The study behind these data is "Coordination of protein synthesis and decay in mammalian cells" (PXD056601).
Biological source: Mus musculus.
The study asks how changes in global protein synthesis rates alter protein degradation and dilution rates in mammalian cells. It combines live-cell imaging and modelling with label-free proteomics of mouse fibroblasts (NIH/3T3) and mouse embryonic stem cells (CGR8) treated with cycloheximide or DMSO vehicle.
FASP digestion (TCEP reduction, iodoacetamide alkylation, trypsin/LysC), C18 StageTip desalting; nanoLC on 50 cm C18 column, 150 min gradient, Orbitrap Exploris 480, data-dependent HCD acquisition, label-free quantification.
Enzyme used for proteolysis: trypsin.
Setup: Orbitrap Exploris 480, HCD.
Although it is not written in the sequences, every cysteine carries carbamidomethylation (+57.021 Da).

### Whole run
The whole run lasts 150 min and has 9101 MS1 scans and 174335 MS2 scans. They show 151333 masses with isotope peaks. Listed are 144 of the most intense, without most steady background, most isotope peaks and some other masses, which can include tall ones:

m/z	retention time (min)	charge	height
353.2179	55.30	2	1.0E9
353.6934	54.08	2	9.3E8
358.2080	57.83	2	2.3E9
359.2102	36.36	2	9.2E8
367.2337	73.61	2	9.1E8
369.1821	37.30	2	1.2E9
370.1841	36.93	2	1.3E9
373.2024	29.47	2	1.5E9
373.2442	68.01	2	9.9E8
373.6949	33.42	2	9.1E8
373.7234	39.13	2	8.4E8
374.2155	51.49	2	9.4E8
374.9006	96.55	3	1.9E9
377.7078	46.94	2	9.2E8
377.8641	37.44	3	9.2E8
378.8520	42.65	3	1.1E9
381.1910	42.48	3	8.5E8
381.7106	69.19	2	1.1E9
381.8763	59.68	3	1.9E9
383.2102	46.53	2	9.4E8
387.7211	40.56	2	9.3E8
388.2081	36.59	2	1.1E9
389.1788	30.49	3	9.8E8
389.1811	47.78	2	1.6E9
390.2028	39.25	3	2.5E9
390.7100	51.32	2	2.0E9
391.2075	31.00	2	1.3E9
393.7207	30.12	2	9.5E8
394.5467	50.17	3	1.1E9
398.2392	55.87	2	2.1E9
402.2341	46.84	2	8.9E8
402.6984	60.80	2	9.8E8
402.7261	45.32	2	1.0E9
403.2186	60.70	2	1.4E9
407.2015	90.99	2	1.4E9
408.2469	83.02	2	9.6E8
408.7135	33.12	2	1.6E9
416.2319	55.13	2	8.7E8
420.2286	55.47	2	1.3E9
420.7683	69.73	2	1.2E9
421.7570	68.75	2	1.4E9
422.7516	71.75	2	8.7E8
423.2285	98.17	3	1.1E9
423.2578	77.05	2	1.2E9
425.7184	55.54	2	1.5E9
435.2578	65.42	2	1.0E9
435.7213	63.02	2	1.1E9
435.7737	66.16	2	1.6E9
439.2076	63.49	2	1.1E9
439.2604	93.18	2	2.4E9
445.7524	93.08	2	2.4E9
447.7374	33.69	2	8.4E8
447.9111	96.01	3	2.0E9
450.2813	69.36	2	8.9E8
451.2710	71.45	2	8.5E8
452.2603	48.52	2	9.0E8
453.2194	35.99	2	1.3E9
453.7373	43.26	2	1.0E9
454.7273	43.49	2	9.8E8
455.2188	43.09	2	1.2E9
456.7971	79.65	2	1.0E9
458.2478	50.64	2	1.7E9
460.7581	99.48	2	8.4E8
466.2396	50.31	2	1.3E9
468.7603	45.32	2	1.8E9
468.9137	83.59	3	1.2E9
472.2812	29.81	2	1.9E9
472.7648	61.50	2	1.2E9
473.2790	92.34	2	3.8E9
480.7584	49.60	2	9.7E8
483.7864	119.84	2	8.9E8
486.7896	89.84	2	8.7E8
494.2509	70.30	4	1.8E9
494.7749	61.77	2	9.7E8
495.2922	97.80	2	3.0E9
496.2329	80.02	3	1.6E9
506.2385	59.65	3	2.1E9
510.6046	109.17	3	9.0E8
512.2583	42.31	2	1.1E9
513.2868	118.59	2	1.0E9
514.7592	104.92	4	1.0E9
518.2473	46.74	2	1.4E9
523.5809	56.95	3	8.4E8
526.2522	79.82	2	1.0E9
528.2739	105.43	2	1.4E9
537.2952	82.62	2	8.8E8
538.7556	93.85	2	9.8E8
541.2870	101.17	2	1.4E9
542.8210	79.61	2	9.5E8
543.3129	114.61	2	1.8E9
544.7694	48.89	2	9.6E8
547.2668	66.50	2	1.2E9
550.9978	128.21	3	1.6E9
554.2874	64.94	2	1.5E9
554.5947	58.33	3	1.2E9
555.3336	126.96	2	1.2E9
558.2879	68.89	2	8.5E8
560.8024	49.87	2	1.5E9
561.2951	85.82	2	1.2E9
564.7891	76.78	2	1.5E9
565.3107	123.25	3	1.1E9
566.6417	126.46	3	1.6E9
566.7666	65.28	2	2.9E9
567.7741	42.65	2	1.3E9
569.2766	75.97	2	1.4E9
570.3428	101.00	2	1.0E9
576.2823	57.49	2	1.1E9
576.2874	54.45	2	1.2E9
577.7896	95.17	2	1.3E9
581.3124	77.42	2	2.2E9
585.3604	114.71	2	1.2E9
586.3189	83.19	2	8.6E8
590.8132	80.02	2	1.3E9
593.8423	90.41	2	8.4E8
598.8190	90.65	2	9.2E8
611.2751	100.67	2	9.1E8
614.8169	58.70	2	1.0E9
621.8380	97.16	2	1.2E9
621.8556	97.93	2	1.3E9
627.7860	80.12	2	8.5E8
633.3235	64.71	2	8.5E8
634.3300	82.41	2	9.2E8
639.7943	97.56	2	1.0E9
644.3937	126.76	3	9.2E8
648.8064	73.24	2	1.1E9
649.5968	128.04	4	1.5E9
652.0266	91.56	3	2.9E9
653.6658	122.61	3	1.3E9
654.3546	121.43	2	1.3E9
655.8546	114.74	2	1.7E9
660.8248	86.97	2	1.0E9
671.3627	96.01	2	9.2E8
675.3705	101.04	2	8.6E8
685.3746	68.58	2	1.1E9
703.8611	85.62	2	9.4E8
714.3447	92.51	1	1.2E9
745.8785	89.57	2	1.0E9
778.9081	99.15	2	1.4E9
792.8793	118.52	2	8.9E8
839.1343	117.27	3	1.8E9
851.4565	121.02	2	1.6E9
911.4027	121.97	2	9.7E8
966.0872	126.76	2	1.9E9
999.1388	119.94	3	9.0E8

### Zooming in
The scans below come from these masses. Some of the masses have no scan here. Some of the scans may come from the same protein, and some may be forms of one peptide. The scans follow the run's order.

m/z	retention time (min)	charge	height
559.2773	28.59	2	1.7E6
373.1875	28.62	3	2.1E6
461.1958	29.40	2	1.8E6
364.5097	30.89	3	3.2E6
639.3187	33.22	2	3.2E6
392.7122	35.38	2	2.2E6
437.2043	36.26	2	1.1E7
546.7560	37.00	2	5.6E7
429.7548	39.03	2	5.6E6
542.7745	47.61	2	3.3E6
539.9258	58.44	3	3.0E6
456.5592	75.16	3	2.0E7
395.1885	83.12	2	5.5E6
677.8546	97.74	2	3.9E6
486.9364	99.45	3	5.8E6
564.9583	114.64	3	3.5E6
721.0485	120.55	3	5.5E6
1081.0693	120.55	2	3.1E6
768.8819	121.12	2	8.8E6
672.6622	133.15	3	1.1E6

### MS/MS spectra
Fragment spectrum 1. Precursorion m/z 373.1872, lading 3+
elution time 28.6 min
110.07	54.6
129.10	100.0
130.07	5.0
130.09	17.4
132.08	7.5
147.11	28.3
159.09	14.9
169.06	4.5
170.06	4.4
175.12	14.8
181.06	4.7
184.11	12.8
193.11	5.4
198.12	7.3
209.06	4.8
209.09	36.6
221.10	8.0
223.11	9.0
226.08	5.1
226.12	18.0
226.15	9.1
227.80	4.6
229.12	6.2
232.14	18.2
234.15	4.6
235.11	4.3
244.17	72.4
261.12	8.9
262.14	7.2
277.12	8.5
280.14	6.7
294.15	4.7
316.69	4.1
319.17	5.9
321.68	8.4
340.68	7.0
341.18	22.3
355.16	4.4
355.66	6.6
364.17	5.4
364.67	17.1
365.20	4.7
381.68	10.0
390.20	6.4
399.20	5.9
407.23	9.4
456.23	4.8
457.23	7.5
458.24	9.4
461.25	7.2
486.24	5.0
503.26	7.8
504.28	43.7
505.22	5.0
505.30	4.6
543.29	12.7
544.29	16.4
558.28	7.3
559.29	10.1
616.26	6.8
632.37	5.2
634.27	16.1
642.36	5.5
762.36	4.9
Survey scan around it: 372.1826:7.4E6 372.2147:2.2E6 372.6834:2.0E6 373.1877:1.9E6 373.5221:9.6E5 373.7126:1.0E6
Peptide: NQLKEDQDK
Confidence: 90%
Protein: Structural maintenance of chromosomes protein 1A (Smc1a, Q9CU62)
Assigned peaks:
ion	m/z
y1	147.11
y2	262.14
y3	390.20
y4	505.22
y5	634.27
y6	762.36
y6(2+)	381.68
y1-H2O	129.10
y1-NH3	130.09
y5-H2O	616.26
b2-NH3	226.08

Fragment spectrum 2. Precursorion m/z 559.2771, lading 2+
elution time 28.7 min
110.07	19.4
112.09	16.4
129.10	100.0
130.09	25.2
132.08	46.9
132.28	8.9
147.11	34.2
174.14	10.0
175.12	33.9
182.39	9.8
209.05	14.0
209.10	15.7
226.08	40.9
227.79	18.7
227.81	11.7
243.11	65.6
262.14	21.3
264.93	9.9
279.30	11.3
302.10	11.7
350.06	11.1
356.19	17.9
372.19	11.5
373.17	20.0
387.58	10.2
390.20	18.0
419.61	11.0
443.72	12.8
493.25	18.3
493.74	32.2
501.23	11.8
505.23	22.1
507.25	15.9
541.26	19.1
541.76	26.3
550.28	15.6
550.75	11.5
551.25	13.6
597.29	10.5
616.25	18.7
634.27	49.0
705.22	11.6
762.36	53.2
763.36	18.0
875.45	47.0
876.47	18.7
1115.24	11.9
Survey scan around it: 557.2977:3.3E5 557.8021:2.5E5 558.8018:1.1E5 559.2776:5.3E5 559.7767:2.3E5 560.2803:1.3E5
Same neutral mass as scan 1, at another charge and at about the same time. Recurring here: scan 1's y1, y2, y3, y4, y5 and y6.
Peptide: NQLKEDQDK
Confidence: 99%
Protein: Structural maintenance of chromosomes protein 1A (Smc1a, Q9CU62)
Assigned peaks:
ion	m/z
y1	147.11
y2	262.14
y3	390.20
y4	505.23
y5	634.27
y6	762.36
y7	875.45
b2	243.11
b3	356.19
y1-H2O	129.10
y1-NH3	130.09
y3-H2O	372.19
y3-NH3	373.17
y5-H2O	616.25
y8-H2O(2+)	493.25
y8-NH3(2+)	493.74
b2-NH3	226.08
parent-H2O(2+)	550.28
int KEDQ	501.23

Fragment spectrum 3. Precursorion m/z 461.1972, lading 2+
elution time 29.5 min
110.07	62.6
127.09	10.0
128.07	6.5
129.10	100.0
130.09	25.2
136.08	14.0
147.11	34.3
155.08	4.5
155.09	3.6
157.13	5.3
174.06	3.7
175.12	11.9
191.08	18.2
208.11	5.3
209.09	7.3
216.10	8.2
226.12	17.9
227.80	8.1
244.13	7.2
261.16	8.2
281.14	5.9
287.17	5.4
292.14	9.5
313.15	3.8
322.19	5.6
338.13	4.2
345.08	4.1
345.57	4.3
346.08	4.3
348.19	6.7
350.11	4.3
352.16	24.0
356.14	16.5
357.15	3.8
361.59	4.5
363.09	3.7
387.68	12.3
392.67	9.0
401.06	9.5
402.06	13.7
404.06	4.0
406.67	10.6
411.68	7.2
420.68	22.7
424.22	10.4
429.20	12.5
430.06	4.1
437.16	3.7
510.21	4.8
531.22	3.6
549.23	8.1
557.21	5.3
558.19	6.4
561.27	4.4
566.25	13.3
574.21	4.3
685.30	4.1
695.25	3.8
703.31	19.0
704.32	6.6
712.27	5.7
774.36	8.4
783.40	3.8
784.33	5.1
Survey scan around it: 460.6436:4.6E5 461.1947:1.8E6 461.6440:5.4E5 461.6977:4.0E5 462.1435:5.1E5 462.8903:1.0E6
Peptide: M[Oxidation]AHW[Dioxidation]SNK
Confidence: 90%
Protein: Glutathione S-transferase Mu 1 (Gstm1, P10649)
Assigned peaks:
ion	m/z
y1	147.11
y2	261.16
y3	348.19
y4	566.25
y5	703.31
y5(2+)	352.16
y6	774.36
y6(2+)	387.68
b3	356.14
b4	574.21
y1-H2O	129.10
y1-NH3	130.09
y2-NH3	244.13
y4-NH3	549.23
y5-H2O	685.30
b2-CH4SO	155.08
b3-CH4SO	292.14
b3-H2O	338.13
b4-CH4SO	510.21
a2	191.08
parent-CH4SO(2+)	429.20
int HW[Dioxidation]SN	557.21
immonium H	110.07

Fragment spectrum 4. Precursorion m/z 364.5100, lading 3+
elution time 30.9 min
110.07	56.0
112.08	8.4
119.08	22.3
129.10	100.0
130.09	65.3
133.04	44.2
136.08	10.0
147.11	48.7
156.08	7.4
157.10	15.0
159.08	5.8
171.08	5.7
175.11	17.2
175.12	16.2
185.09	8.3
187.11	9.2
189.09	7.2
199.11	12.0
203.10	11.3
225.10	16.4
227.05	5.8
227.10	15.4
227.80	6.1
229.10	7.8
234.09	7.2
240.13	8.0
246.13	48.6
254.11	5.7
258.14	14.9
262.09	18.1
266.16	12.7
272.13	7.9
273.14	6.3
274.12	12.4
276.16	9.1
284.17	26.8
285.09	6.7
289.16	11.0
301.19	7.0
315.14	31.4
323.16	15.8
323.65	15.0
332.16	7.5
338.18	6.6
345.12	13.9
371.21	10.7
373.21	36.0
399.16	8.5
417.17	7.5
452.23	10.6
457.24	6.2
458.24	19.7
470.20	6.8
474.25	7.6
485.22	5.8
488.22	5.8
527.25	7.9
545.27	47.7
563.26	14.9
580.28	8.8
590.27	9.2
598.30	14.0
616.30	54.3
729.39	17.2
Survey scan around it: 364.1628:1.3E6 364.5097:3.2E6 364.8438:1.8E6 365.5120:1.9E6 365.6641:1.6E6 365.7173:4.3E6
Peptide: TTCLASSSHK
Confidence: 99%
Protein: UPF0688 protein C1orf174 homolog (Q80WR5)
Assigned peaks:
ion	m/z
y1	147.11
y2	284.17
y4	458.24
y5	545.27
y5(2+)	273.14
y6	616.30
y7	729.39
b2	203.10
y1-H2O	129.10
y1-NH3	130.09
y2-H2O	266.16
y5-H2O	527.25
y6-H2O	598.30
b2-H2O	185.09
a2	175.11
int SSSH	399.16
immonium H	110.07
immonium C(cam)	133.04

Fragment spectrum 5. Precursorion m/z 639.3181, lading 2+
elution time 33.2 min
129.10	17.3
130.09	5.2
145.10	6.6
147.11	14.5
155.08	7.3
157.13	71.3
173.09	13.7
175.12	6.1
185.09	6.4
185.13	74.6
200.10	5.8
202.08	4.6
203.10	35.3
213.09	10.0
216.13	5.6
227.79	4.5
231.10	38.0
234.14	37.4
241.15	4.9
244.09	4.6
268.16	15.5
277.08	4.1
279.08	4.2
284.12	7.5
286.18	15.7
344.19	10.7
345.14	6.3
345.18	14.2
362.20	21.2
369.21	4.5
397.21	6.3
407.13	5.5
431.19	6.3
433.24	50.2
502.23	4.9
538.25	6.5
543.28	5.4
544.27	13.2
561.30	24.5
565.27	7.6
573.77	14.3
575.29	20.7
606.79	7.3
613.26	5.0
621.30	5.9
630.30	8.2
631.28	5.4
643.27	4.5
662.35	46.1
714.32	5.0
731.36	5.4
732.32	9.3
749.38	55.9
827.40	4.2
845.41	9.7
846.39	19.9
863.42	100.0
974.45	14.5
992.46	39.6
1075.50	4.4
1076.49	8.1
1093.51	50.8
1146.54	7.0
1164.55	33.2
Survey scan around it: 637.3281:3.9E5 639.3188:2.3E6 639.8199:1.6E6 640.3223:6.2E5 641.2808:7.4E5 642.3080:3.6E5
Peptide: IATENSTQAQSK
Confidence: 99%
Protein: Interferon-stimulated 20 kDa exonuclease-like 2 (Isg20l2, Q3U1G5)
Assigned peaks:
ion	m/z
y1	147.11
y2	234.14
y3	362.20
y4	433.24
y5	561.30
y6	662.35
y7	749.38
y8	863.42
y9	992.46
y10	1093.51
y11	1164.55
b2	185.13
b3	286.18
y1-H2O	129.10
y1-NH3	130.09
y2-H2O	216.13
y3-H2O	344.19
y5-NH3	544.27
y7-H2O	731.36
y8-NH3	846.39
y9-H2O	974.45
y10-H2O	1075.50
y10-NH3	1076.49
y10-H2O(2+)	538.25
y11-H2O	1146.54
y11-H2O(2+)	573.77
b3-H2O	268.16
b4-H2O	397.21
b8-H2O	827.40
a2	157.13
int AT-CO	145.10
int AT-H2O	155.08
int AT	173.09
int QA	200.10
int NS	202.08
int TE-CO	203.10
int TE-H2O	213.09
int TE	231.10
int EN	244.09
int TEN	345.14
int NSTQ	431.19

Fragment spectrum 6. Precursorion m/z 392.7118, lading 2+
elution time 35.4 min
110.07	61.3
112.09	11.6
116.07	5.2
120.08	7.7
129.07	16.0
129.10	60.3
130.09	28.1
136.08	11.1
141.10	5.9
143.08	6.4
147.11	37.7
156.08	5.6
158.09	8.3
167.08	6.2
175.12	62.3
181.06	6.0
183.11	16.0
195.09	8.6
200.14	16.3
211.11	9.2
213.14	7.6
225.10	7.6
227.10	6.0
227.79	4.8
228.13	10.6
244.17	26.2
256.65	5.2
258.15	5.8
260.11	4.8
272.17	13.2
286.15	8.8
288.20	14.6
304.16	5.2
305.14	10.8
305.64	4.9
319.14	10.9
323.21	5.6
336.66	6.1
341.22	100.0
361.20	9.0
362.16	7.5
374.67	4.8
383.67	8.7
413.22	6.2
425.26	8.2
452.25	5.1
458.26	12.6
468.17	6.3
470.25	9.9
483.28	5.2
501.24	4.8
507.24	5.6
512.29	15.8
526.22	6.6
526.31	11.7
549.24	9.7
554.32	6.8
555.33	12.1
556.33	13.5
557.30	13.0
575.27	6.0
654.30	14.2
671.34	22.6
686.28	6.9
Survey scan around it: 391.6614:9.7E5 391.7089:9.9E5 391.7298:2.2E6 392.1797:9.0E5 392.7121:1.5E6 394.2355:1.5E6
Peptide: LNSEPPK
Confidence: 99%
Protein: Interferon-stimulated 20 kDa exonuclease-like 2 (Isg20l2, Q3U1G5) (or a close relative)
Assigned peaks:
ion	m/z
y1	147.11
y2	244.17
y3	341.22
y5	557.30
y6	671.34
b2	228.13
y1-H2O	129.10
y1-NH3	130.09
y3-H2O	323.21
y4-H2O	452.25
b2-NH3	211.11
a2	200.14

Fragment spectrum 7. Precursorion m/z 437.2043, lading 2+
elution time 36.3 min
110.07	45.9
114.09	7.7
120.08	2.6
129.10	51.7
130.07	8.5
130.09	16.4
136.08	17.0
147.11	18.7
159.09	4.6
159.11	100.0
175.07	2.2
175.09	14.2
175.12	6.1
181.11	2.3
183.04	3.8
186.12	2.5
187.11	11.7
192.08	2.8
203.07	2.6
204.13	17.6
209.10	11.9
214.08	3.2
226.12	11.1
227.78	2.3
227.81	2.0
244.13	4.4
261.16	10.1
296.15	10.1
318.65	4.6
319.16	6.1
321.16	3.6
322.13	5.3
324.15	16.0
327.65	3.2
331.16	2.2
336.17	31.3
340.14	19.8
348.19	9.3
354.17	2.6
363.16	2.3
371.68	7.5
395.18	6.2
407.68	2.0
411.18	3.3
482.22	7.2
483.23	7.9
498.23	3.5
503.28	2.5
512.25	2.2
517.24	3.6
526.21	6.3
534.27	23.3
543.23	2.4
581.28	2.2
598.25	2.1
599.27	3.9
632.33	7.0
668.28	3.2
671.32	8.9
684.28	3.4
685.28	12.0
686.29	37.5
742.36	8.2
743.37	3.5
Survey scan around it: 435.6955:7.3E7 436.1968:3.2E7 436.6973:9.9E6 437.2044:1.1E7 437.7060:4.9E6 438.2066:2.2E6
Relative to scan 3, the neutral mass is about 47.99 Da lighter. Shared peaks include that scan's y1, y2 and y3.
Peptide: MAHWSNK
Confidence: 99%
Protein: Glutathione S-transferase Mu 1 (Gstm1, P10649)
Assigned peaks:
ion	m/z
y1	147.11
y2	261.16
y3	348.19
y4	534.27
y5	671.32
y5(2+)	336.17
y6	742.36
y6(2+)	371.68
b3	340.14
y1-H2O	129.10
y1-NH3	130.09
y2-NH3	244.13
y3-NH3	331.16
y4-NH3	517.24
y5-NH3(2+)	327.65
b3-H2O	322.13
a2	175.09
int AHW	395.18
int HWS	411.18
immonium H	110.07
immonium W	159.09

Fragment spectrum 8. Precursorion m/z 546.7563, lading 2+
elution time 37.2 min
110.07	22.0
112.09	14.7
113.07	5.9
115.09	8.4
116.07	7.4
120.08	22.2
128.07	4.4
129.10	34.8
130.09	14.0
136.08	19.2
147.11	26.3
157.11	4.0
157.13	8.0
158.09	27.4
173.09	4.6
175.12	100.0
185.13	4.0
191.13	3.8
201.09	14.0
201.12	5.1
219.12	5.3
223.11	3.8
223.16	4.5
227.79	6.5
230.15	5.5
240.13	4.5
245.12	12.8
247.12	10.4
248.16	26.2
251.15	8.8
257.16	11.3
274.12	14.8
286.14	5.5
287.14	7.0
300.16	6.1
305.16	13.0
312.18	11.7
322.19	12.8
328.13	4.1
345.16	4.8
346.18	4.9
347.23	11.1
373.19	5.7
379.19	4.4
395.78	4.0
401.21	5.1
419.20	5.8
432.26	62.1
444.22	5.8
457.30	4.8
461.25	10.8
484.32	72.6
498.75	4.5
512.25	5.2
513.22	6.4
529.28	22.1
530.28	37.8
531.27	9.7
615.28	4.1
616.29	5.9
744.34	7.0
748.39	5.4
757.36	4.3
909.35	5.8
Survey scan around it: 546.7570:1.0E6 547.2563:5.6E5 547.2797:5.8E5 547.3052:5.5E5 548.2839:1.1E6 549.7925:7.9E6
Peptide: unknown

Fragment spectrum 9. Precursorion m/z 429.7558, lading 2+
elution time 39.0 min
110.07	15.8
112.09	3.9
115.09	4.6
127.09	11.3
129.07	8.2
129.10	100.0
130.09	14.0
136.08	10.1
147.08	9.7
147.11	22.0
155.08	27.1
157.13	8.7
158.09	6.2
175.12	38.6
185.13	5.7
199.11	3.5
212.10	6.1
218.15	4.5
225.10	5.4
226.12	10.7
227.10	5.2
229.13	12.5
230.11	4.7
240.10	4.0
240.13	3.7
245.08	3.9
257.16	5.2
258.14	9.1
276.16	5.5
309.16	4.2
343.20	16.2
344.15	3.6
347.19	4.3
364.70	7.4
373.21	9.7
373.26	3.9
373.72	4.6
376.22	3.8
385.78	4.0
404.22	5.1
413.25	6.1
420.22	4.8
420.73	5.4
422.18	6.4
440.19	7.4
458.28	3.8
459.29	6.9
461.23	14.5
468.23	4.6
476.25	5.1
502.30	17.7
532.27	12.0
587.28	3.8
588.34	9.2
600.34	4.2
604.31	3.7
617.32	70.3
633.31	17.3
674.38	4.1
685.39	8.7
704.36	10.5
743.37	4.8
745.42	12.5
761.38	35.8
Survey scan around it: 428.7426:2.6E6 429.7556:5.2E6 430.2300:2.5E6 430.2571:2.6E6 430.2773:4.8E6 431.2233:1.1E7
Peptide: LKDEVVR
Confidence: 99%
Protein: Structural maintenance of chromosomes protein 1A (Smc1a, Q9CU62)
Assigned peaks:
ion	m/z
y1	175.12
y3	373.26
y4	502.30
y5	617.32
y6	745.42
y1-NH3	158.09
y2-NH3	257.16
y6-NH3(2+)	364.70
int DEV	344.15
immonium R-NH3	112.09

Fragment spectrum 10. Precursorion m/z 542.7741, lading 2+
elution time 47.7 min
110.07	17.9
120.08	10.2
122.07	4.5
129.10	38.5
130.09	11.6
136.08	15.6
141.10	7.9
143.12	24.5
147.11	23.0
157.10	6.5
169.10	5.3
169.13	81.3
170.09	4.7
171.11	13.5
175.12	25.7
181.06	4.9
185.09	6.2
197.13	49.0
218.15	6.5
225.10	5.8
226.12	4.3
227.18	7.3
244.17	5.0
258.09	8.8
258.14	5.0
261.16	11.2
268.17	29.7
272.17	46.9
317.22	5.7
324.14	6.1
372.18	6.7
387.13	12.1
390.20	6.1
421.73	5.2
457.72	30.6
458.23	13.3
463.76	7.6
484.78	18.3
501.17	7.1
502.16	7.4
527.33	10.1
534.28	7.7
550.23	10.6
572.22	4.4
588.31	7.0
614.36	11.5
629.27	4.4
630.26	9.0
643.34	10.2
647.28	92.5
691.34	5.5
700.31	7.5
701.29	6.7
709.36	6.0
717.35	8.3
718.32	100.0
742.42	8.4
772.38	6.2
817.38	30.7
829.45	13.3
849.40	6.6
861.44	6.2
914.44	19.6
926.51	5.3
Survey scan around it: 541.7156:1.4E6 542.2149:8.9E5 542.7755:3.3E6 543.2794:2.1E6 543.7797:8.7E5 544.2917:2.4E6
Peptide: VAPVAPCENK
Confidence: 99%
Protein: UPF0688 protein C1orf174 homolog (Q80WR5)
Assigned peaks:
ion	m/z
y1	147.11
y2	261.16
y3	390.20
y4	550.23
y5	647.28
y5(2+)	324.14
y6	718.32
y7	817.38
y8	914.44
y8(2+)	457.72
b2	171.11
b3	268.17
y1-H2O	129.10
y1-NH3	130.09
y3-H2O	372.18
y5-H2O	629.27
y5-NH3	630.26
y6-H2O	700.31
y6-NH3	701.29
a2	143.12
int AP-CO	141.10
int AP	169.10
int PV-CO	169.13
int PV	197.13
int PC	258.09
int PCE	387.13
int PCEN	501.17
Probably co-isolated: GTPSQSPVVGR (2+), giving y1 175.12, y5 527.33, y6 614.36, y7 742.42, y8 829.45

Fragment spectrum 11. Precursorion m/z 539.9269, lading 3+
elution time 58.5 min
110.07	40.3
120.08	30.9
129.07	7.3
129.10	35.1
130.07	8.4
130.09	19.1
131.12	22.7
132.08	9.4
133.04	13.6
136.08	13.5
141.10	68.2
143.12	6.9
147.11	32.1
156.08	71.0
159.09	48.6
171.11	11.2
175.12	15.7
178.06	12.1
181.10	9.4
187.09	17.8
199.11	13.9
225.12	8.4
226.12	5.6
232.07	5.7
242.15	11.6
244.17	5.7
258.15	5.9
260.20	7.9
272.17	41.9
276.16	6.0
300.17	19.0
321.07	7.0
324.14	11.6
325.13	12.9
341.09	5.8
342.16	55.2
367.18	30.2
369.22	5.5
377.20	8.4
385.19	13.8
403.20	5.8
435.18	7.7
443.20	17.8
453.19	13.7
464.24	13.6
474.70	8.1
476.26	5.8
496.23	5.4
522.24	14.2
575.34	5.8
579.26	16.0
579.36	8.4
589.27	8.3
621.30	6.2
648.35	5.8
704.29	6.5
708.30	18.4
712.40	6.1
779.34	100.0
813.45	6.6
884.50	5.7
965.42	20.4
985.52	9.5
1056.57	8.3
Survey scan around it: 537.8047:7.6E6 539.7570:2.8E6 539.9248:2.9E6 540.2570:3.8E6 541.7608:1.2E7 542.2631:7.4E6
Peptide: LQCCATATHTDVLK
Confidence: 90%
Protein: Nucleolar protein 6 (Nol6, Q8R5K4)
Assigned peaks:
ion	m/z
y1	147.11
y2	260.20
y5	575.34
y6	712.40
y7	813.45
y9	985.52
y10	1056.57
b2	242.15
y1-H2O	129.10
y1-NH3	130.09
b2-NH3	225.12
immonium H	110.07
immonium C(cam)	133.04
Probably co-isolated: LWAEDSTEK (2+), giving y2 276.16, b2 300.17, y3 377.20, y4 464.24, y6 708.30, y7 779.34, y8 965.42

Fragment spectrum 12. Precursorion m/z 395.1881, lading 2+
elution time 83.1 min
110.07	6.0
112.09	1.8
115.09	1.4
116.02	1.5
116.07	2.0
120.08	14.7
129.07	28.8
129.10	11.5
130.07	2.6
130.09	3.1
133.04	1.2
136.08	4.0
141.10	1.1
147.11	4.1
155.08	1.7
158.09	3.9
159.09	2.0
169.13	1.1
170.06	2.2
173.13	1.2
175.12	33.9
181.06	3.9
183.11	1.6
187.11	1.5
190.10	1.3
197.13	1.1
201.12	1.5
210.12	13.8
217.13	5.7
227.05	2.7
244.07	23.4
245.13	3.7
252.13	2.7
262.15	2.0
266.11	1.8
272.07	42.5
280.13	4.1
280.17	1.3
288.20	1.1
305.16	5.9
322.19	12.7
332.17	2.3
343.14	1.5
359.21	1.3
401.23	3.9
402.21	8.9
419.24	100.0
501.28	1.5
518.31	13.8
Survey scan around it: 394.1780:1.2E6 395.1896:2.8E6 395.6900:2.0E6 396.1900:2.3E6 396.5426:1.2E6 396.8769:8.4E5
Peptide: no reliable match

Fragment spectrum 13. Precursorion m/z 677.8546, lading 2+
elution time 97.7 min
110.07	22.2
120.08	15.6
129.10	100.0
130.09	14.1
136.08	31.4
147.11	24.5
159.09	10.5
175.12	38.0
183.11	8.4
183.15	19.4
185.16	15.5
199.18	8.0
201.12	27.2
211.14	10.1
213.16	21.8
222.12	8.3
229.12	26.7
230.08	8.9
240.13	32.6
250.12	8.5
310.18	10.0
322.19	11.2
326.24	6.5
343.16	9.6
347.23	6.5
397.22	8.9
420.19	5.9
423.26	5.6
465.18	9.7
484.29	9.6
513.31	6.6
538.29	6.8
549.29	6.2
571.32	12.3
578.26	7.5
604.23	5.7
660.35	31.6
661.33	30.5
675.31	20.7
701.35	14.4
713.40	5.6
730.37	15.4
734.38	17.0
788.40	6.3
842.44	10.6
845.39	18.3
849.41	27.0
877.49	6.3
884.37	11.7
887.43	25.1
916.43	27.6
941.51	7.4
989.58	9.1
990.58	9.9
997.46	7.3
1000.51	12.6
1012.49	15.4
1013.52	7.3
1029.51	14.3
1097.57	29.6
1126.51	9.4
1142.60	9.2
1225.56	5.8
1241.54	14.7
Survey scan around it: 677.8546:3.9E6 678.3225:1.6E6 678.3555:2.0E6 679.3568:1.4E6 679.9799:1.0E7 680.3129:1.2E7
Peptide: EKPLWYDIYK
Confidence: 99%
Protein: Small ribosomal subunit protein mS23 (Mrps23, Q8VE22)
Assigned peaks:
ion	m/z
y1	147.11
y2	310.18
y3	423.26
y4	538.29
y5	701.35
y6	887.43
y7	1000.51
y8	1097.57
y8(2+)	549.29
y1-H2O	129.10
y1-NH3	130.09
b2-H2O	240.13
int PLW	397.22
int WYD	465.18
int LWYD	578.26
int PLWYD	675.31
int PLWYDI	788.40
immonium Y	136.08
immonium W	159.09
Probably co-isolated: EVLAVEAELAGPR (2+), giving y1 175.12, b2 229.12, y5 513.31, y7 713.40, y8 842.44, y9 941.51

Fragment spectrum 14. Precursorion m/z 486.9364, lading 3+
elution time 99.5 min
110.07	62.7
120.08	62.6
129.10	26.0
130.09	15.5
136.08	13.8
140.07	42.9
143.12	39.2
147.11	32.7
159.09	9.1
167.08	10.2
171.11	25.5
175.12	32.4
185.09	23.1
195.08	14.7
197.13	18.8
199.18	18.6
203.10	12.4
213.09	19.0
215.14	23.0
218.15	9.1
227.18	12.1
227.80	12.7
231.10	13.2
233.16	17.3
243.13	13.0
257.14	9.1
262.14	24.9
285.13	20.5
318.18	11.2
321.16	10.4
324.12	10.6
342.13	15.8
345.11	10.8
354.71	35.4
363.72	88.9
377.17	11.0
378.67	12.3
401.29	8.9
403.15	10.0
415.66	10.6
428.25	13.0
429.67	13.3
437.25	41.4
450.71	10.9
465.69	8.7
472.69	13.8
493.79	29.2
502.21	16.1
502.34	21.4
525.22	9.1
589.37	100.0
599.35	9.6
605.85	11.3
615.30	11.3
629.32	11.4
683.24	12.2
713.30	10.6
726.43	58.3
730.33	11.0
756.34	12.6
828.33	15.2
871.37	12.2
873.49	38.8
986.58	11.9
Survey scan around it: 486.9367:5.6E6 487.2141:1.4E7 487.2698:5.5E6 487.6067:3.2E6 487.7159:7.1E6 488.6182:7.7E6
Peptide: ETEILFHSTLLR
Confidence: 99%
Protein: Nucleolar protein 6 (Nol6, Q8R5K4)
Assigned peaks:
ion	m/z
y1	175.12
y3	401.29
y4	502.34
y5	589.37
y6	726.43
y6(2+)	363.72
y7	873.49
y7(2+)	437.25
y8	986.58
y8(2+)	493.79
b2	231.10
y6-H2O(2+)	354.71
y7-H2O(2+)	428.25
y10-H2O(2+)	605.85
b2-H2O	213.09
b3-H2O	342.13
a2	203.10
int TL-H2O	197.13
int IL-CO	199.18
int TL	215.14
int IL	227.18
int EI	243.13
int FH-CO	257.14
int FH	285.13
immonium H	110.07
immonium F	120.08

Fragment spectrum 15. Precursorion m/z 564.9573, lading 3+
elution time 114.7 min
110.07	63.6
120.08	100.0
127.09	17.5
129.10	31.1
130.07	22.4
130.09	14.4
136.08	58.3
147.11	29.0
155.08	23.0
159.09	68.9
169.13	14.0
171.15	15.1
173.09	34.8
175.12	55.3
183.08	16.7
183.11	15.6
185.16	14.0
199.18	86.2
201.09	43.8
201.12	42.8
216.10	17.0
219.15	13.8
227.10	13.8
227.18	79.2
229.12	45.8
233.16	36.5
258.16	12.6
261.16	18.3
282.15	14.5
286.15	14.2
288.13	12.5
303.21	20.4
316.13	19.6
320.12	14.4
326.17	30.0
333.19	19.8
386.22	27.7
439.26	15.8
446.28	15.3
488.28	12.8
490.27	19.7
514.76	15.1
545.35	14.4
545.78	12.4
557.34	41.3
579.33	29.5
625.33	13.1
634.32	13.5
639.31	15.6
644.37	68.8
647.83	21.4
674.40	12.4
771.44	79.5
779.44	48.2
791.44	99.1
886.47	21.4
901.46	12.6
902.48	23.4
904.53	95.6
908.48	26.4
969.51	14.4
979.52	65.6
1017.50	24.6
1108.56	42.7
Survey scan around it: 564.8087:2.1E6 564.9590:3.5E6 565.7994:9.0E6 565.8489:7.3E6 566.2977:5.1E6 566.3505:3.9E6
Peptide: EAVVWEAESLFEKR
Confidence: 99%
Protein: Nucleolar protein 6 (Nol6, Q8R5K4)
Assigned peaks:
ion	m/z
y1	175.12
y2	303.21
y4	579.33
y6	779.44
y7	908.48
y8	979.52
y9	1108.56
y10(2+)	647.83
b2	201.09
y5-H2O	674.40
y9-H2O(2+)	545.78
y10-NH3(2+)	639.31
b2-H2O	183.08
b3-H2O	282.15
a2	173.09
immonium F	120.08
immonium W	159.09

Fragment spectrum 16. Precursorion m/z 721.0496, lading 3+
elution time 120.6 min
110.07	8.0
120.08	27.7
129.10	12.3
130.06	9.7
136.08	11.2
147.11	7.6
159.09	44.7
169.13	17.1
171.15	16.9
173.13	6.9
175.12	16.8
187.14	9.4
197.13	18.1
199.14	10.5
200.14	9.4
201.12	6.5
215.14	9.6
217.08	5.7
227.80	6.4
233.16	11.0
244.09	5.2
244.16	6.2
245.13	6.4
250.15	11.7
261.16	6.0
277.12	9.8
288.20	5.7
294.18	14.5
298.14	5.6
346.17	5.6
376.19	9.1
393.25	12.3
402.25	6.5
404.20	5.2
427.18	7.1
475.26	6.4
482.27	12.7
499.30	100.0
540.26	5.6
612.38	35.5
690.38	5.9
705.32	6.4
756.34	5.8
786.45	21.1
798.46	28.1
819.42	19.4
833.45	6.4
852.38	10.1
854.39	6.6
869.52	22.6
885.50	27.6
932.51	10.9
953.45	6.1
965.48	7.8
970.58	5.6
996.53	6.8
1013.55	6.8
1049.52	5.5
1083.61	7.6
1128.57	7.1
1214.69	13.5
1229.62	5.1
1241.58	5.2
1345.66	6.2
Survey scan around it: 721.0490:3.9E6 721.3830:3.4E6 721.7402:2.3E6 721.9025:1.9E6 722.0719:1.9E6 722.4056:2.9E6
Peptide: VPPVPEAELTDQSWLPAGVR
Confidence: 99%
Protein: Nucleolar protein 6 (Nol6, Q8R5K4)
Assigned peaks:
ion	m/z
y1	175.12
y4	402.25
y5	499.30
y5(2+)	250.15
y6	612.38
y7	798.46
y8	885.50
y9	1013.55
y10	1128.57
y11	1229.62
b2	197.13
b3	294.18
b4	393.25
b7	690.38
b8	819.42
b9	932.51
y5-NH3	482.27
y9-NH3	996.53
b13-H2O	1345.66
a2	169.13
int LT-CO	187.14
int LT	215.14
int TD	217.08
int DQ	244.09
int PEA	298.14
int PEAE	427.18
int PEAEL	540.26
immonium W	159.09

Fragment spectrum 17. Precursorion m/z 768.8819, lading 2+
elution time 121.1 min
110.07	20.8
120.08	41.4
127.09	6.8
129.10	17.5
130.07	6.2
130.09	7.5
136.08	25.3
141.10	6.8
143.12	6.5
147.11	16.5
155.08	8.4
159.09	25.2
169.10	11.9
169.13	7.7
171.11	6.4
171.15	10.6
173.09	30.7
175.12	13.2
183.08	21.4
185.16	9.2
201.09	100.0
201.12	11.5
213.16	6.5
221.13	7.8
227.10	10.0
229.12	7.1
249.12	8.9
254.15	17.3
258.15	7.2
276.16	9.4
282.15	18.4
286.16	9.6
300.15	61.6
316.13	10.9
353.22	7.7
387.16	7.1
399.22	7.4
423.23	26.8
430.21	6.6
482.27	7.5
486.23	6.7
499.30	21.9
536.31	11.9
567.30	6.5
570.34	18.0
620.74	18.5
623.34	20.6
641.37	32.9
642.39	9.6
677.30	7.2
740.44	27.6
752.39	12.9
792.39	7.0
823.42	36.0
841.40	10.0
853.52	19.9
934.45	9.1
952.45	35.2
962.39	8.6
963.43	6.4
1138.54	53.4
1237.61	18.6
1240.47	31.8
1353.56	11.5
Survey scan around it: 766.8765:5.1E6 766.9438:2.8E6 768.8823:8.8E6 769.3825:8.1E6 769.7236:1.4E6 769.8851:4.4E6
Relative to scan 15, the neutral mass is about 156.10 Da lighter. Shared peaks include scan 15's b2. Shifted by that mass: scan 15's y2 to 147.11 (y1 here), y4 to 423.23 (y3 here), y6 to 623.34 (y5 here), y7 to 752.39 (y6 here), y8 to 823.42 (y7 here).
Peptide: EAVVWEAESLFEK
Confidence: 99%
Protein: Nucleolar protein 6 (Nol6, Q8R5K4)
Assigned peaks:
ion	m/z
y1	147.11
y2	276.16
y3	423.23
y4	536.31
y5	623.34
y6	752.39
y7	823.42
y9	1138.54
y10	1237.61
b2	201.09
b3	300.15
b4	399.22
y1-H2O	129.10
y1-NH3	130.09
y2-H2O	258.15
y8-H2O	934.45
b2-H2O	183.08
b3-H2O	282.15
b5-H2O	567.30
a2	173.09
int AV-CO	143.12
int AV	171.11
int SL	201.12
int VW	286.16
int WE	316.13
int WEA	387.16
int VWEA	486.23
immonium F	120.08
immonium W	159.09

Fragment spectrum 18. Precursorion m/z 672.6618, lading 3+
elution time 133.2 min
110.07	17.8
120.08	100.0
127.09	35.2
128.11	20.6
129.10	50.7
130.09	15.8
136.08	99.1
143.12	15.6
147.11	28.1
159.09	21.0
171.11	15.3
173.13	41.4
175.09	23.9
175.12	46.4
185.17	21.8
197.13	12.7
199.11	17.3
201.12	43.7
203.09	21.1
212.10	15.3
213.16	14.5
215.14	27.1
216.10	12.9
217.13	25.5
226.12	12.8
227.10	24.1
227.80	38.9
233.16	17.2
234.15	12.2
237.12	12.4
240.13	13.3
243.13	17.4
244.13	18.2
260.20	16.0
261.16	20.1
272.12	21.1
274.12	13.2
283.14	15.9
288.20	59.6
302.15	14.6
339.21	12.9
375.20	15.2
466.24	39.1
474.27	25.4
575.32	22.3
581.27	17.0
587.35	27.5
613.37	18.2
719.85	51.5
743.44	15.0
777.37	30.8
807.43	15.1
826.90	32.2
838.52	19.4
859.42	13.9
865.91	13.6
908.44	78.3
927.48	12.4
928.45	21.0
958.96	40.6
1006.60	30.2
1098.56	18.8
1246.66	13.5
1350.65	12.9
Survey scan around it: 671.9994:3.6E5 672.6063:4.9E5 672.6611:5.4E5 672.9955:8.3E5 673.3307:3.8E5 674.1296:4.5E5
Peptide: VTYVDFLAYDILDQYR and a sodium ion in place of a proton (+21.982 Da), position not fixed by the fragments
Confidence: 90%
Protein: Glutathione S-transferase Mu 1 (Gstm1, P10649) (or a close relative)
Assigned peaks:
ion	m/z
y1	175.12
y3	466.24
y4	581.27
y6	807.43
y11(2+)	719.85
y12(2+)	777.37
y13(2+)	826.90
y14(2+)	908.44
y15(2+)	958.96
b2	201.12
a2	173.13
immonium F	120.08
immonium Y	136.08

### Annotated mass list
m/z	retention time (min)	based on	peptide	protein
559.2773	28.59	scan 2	NQLKEDQDK	Smc1a
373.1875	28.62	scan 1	NQLKEDQDK	Smc1a
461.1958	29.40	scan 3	M[Oxidation]AHW[Dioxidation]SNK	Gstm1
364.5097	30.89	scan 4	TTCLASSSHK	UPF0688 protein C1orf174 homolog (Q80WR5)
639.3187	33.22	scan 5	IATENSTQAQSK	Isg20l2
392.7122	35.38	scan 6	LNSEPPK	Isg20l2 (or a close relative)
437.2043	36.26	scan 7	MAHWSNK	Gstm1
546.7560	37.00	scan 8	unknown	-
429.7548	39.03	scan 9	LKDEVVR	Smc1a
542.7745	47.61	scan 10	VAPVAPCENK	UPF0688 protein C1orf174 homolog (Q80WR5)
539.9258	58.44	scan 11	LQCCATATHTDVLK	Nol6
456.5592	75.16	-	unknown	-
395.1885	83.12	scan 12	unknown	-
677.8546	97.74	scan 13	EKPLWYDIYK	Mrps23
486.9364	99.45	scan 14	ETEILFHSTLLR	Nol6
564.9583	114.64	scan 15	EAVVWEAESLFEKR	Nol6
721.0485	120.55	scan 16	VPPVPEAELTDQSWLPAGVR	Nol6
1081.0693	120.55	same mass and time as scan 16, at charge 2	VPPVPEAELTDQSWLPAGVR	Nol6
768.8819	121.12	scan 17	EAVVWEAESLFEK	Nol6
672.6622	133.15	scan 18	VTYVDFLAYDILDQYR, carrying a sodium ion in place of a proton (+21.982 Da) at an undetermined site	Gstm1 (or a close relative)

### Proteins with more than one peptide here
- Scans 1, 2 and 9: 2 peptides of Structural maintenance of chromosomes protein 1A (Smc1a, Q9CU62). These scans cover residues 212-218 and 826-834 of its 1233 residues.
- Scans 3, 7 and 18: 2 peptides of Glutathione S-transferase Mu 1 (Gstm1, P10649). These scans cover residues 153-168 and 212-218 of its 218 residues. 1 of the peptides could also come from a close relative.
- Scans 4 and 10: 2 peptides of UPF0688 protein C1orf174 homolog (Q80WR5). These scans cover residues 40-49 and 86-95 of its 230 residues.
- Scans 5 and 6: 2 peptides of Interferon-stimulated 20 kDa exonuclease-like 2 (Isg20l2, Q3U1G5). These scans cover residues 53-59 and 146-157 of its 368 residues. 1 of the peptides could also come from a close relative.
- Scans 11, 14, 15, 16 and 17: 5 peptides of Nucleolar protein 6 (Nol6, Q8R5K4). These scans cover residues 83-94, 128-147, 605-618 and 781-794 of its 1152 residues.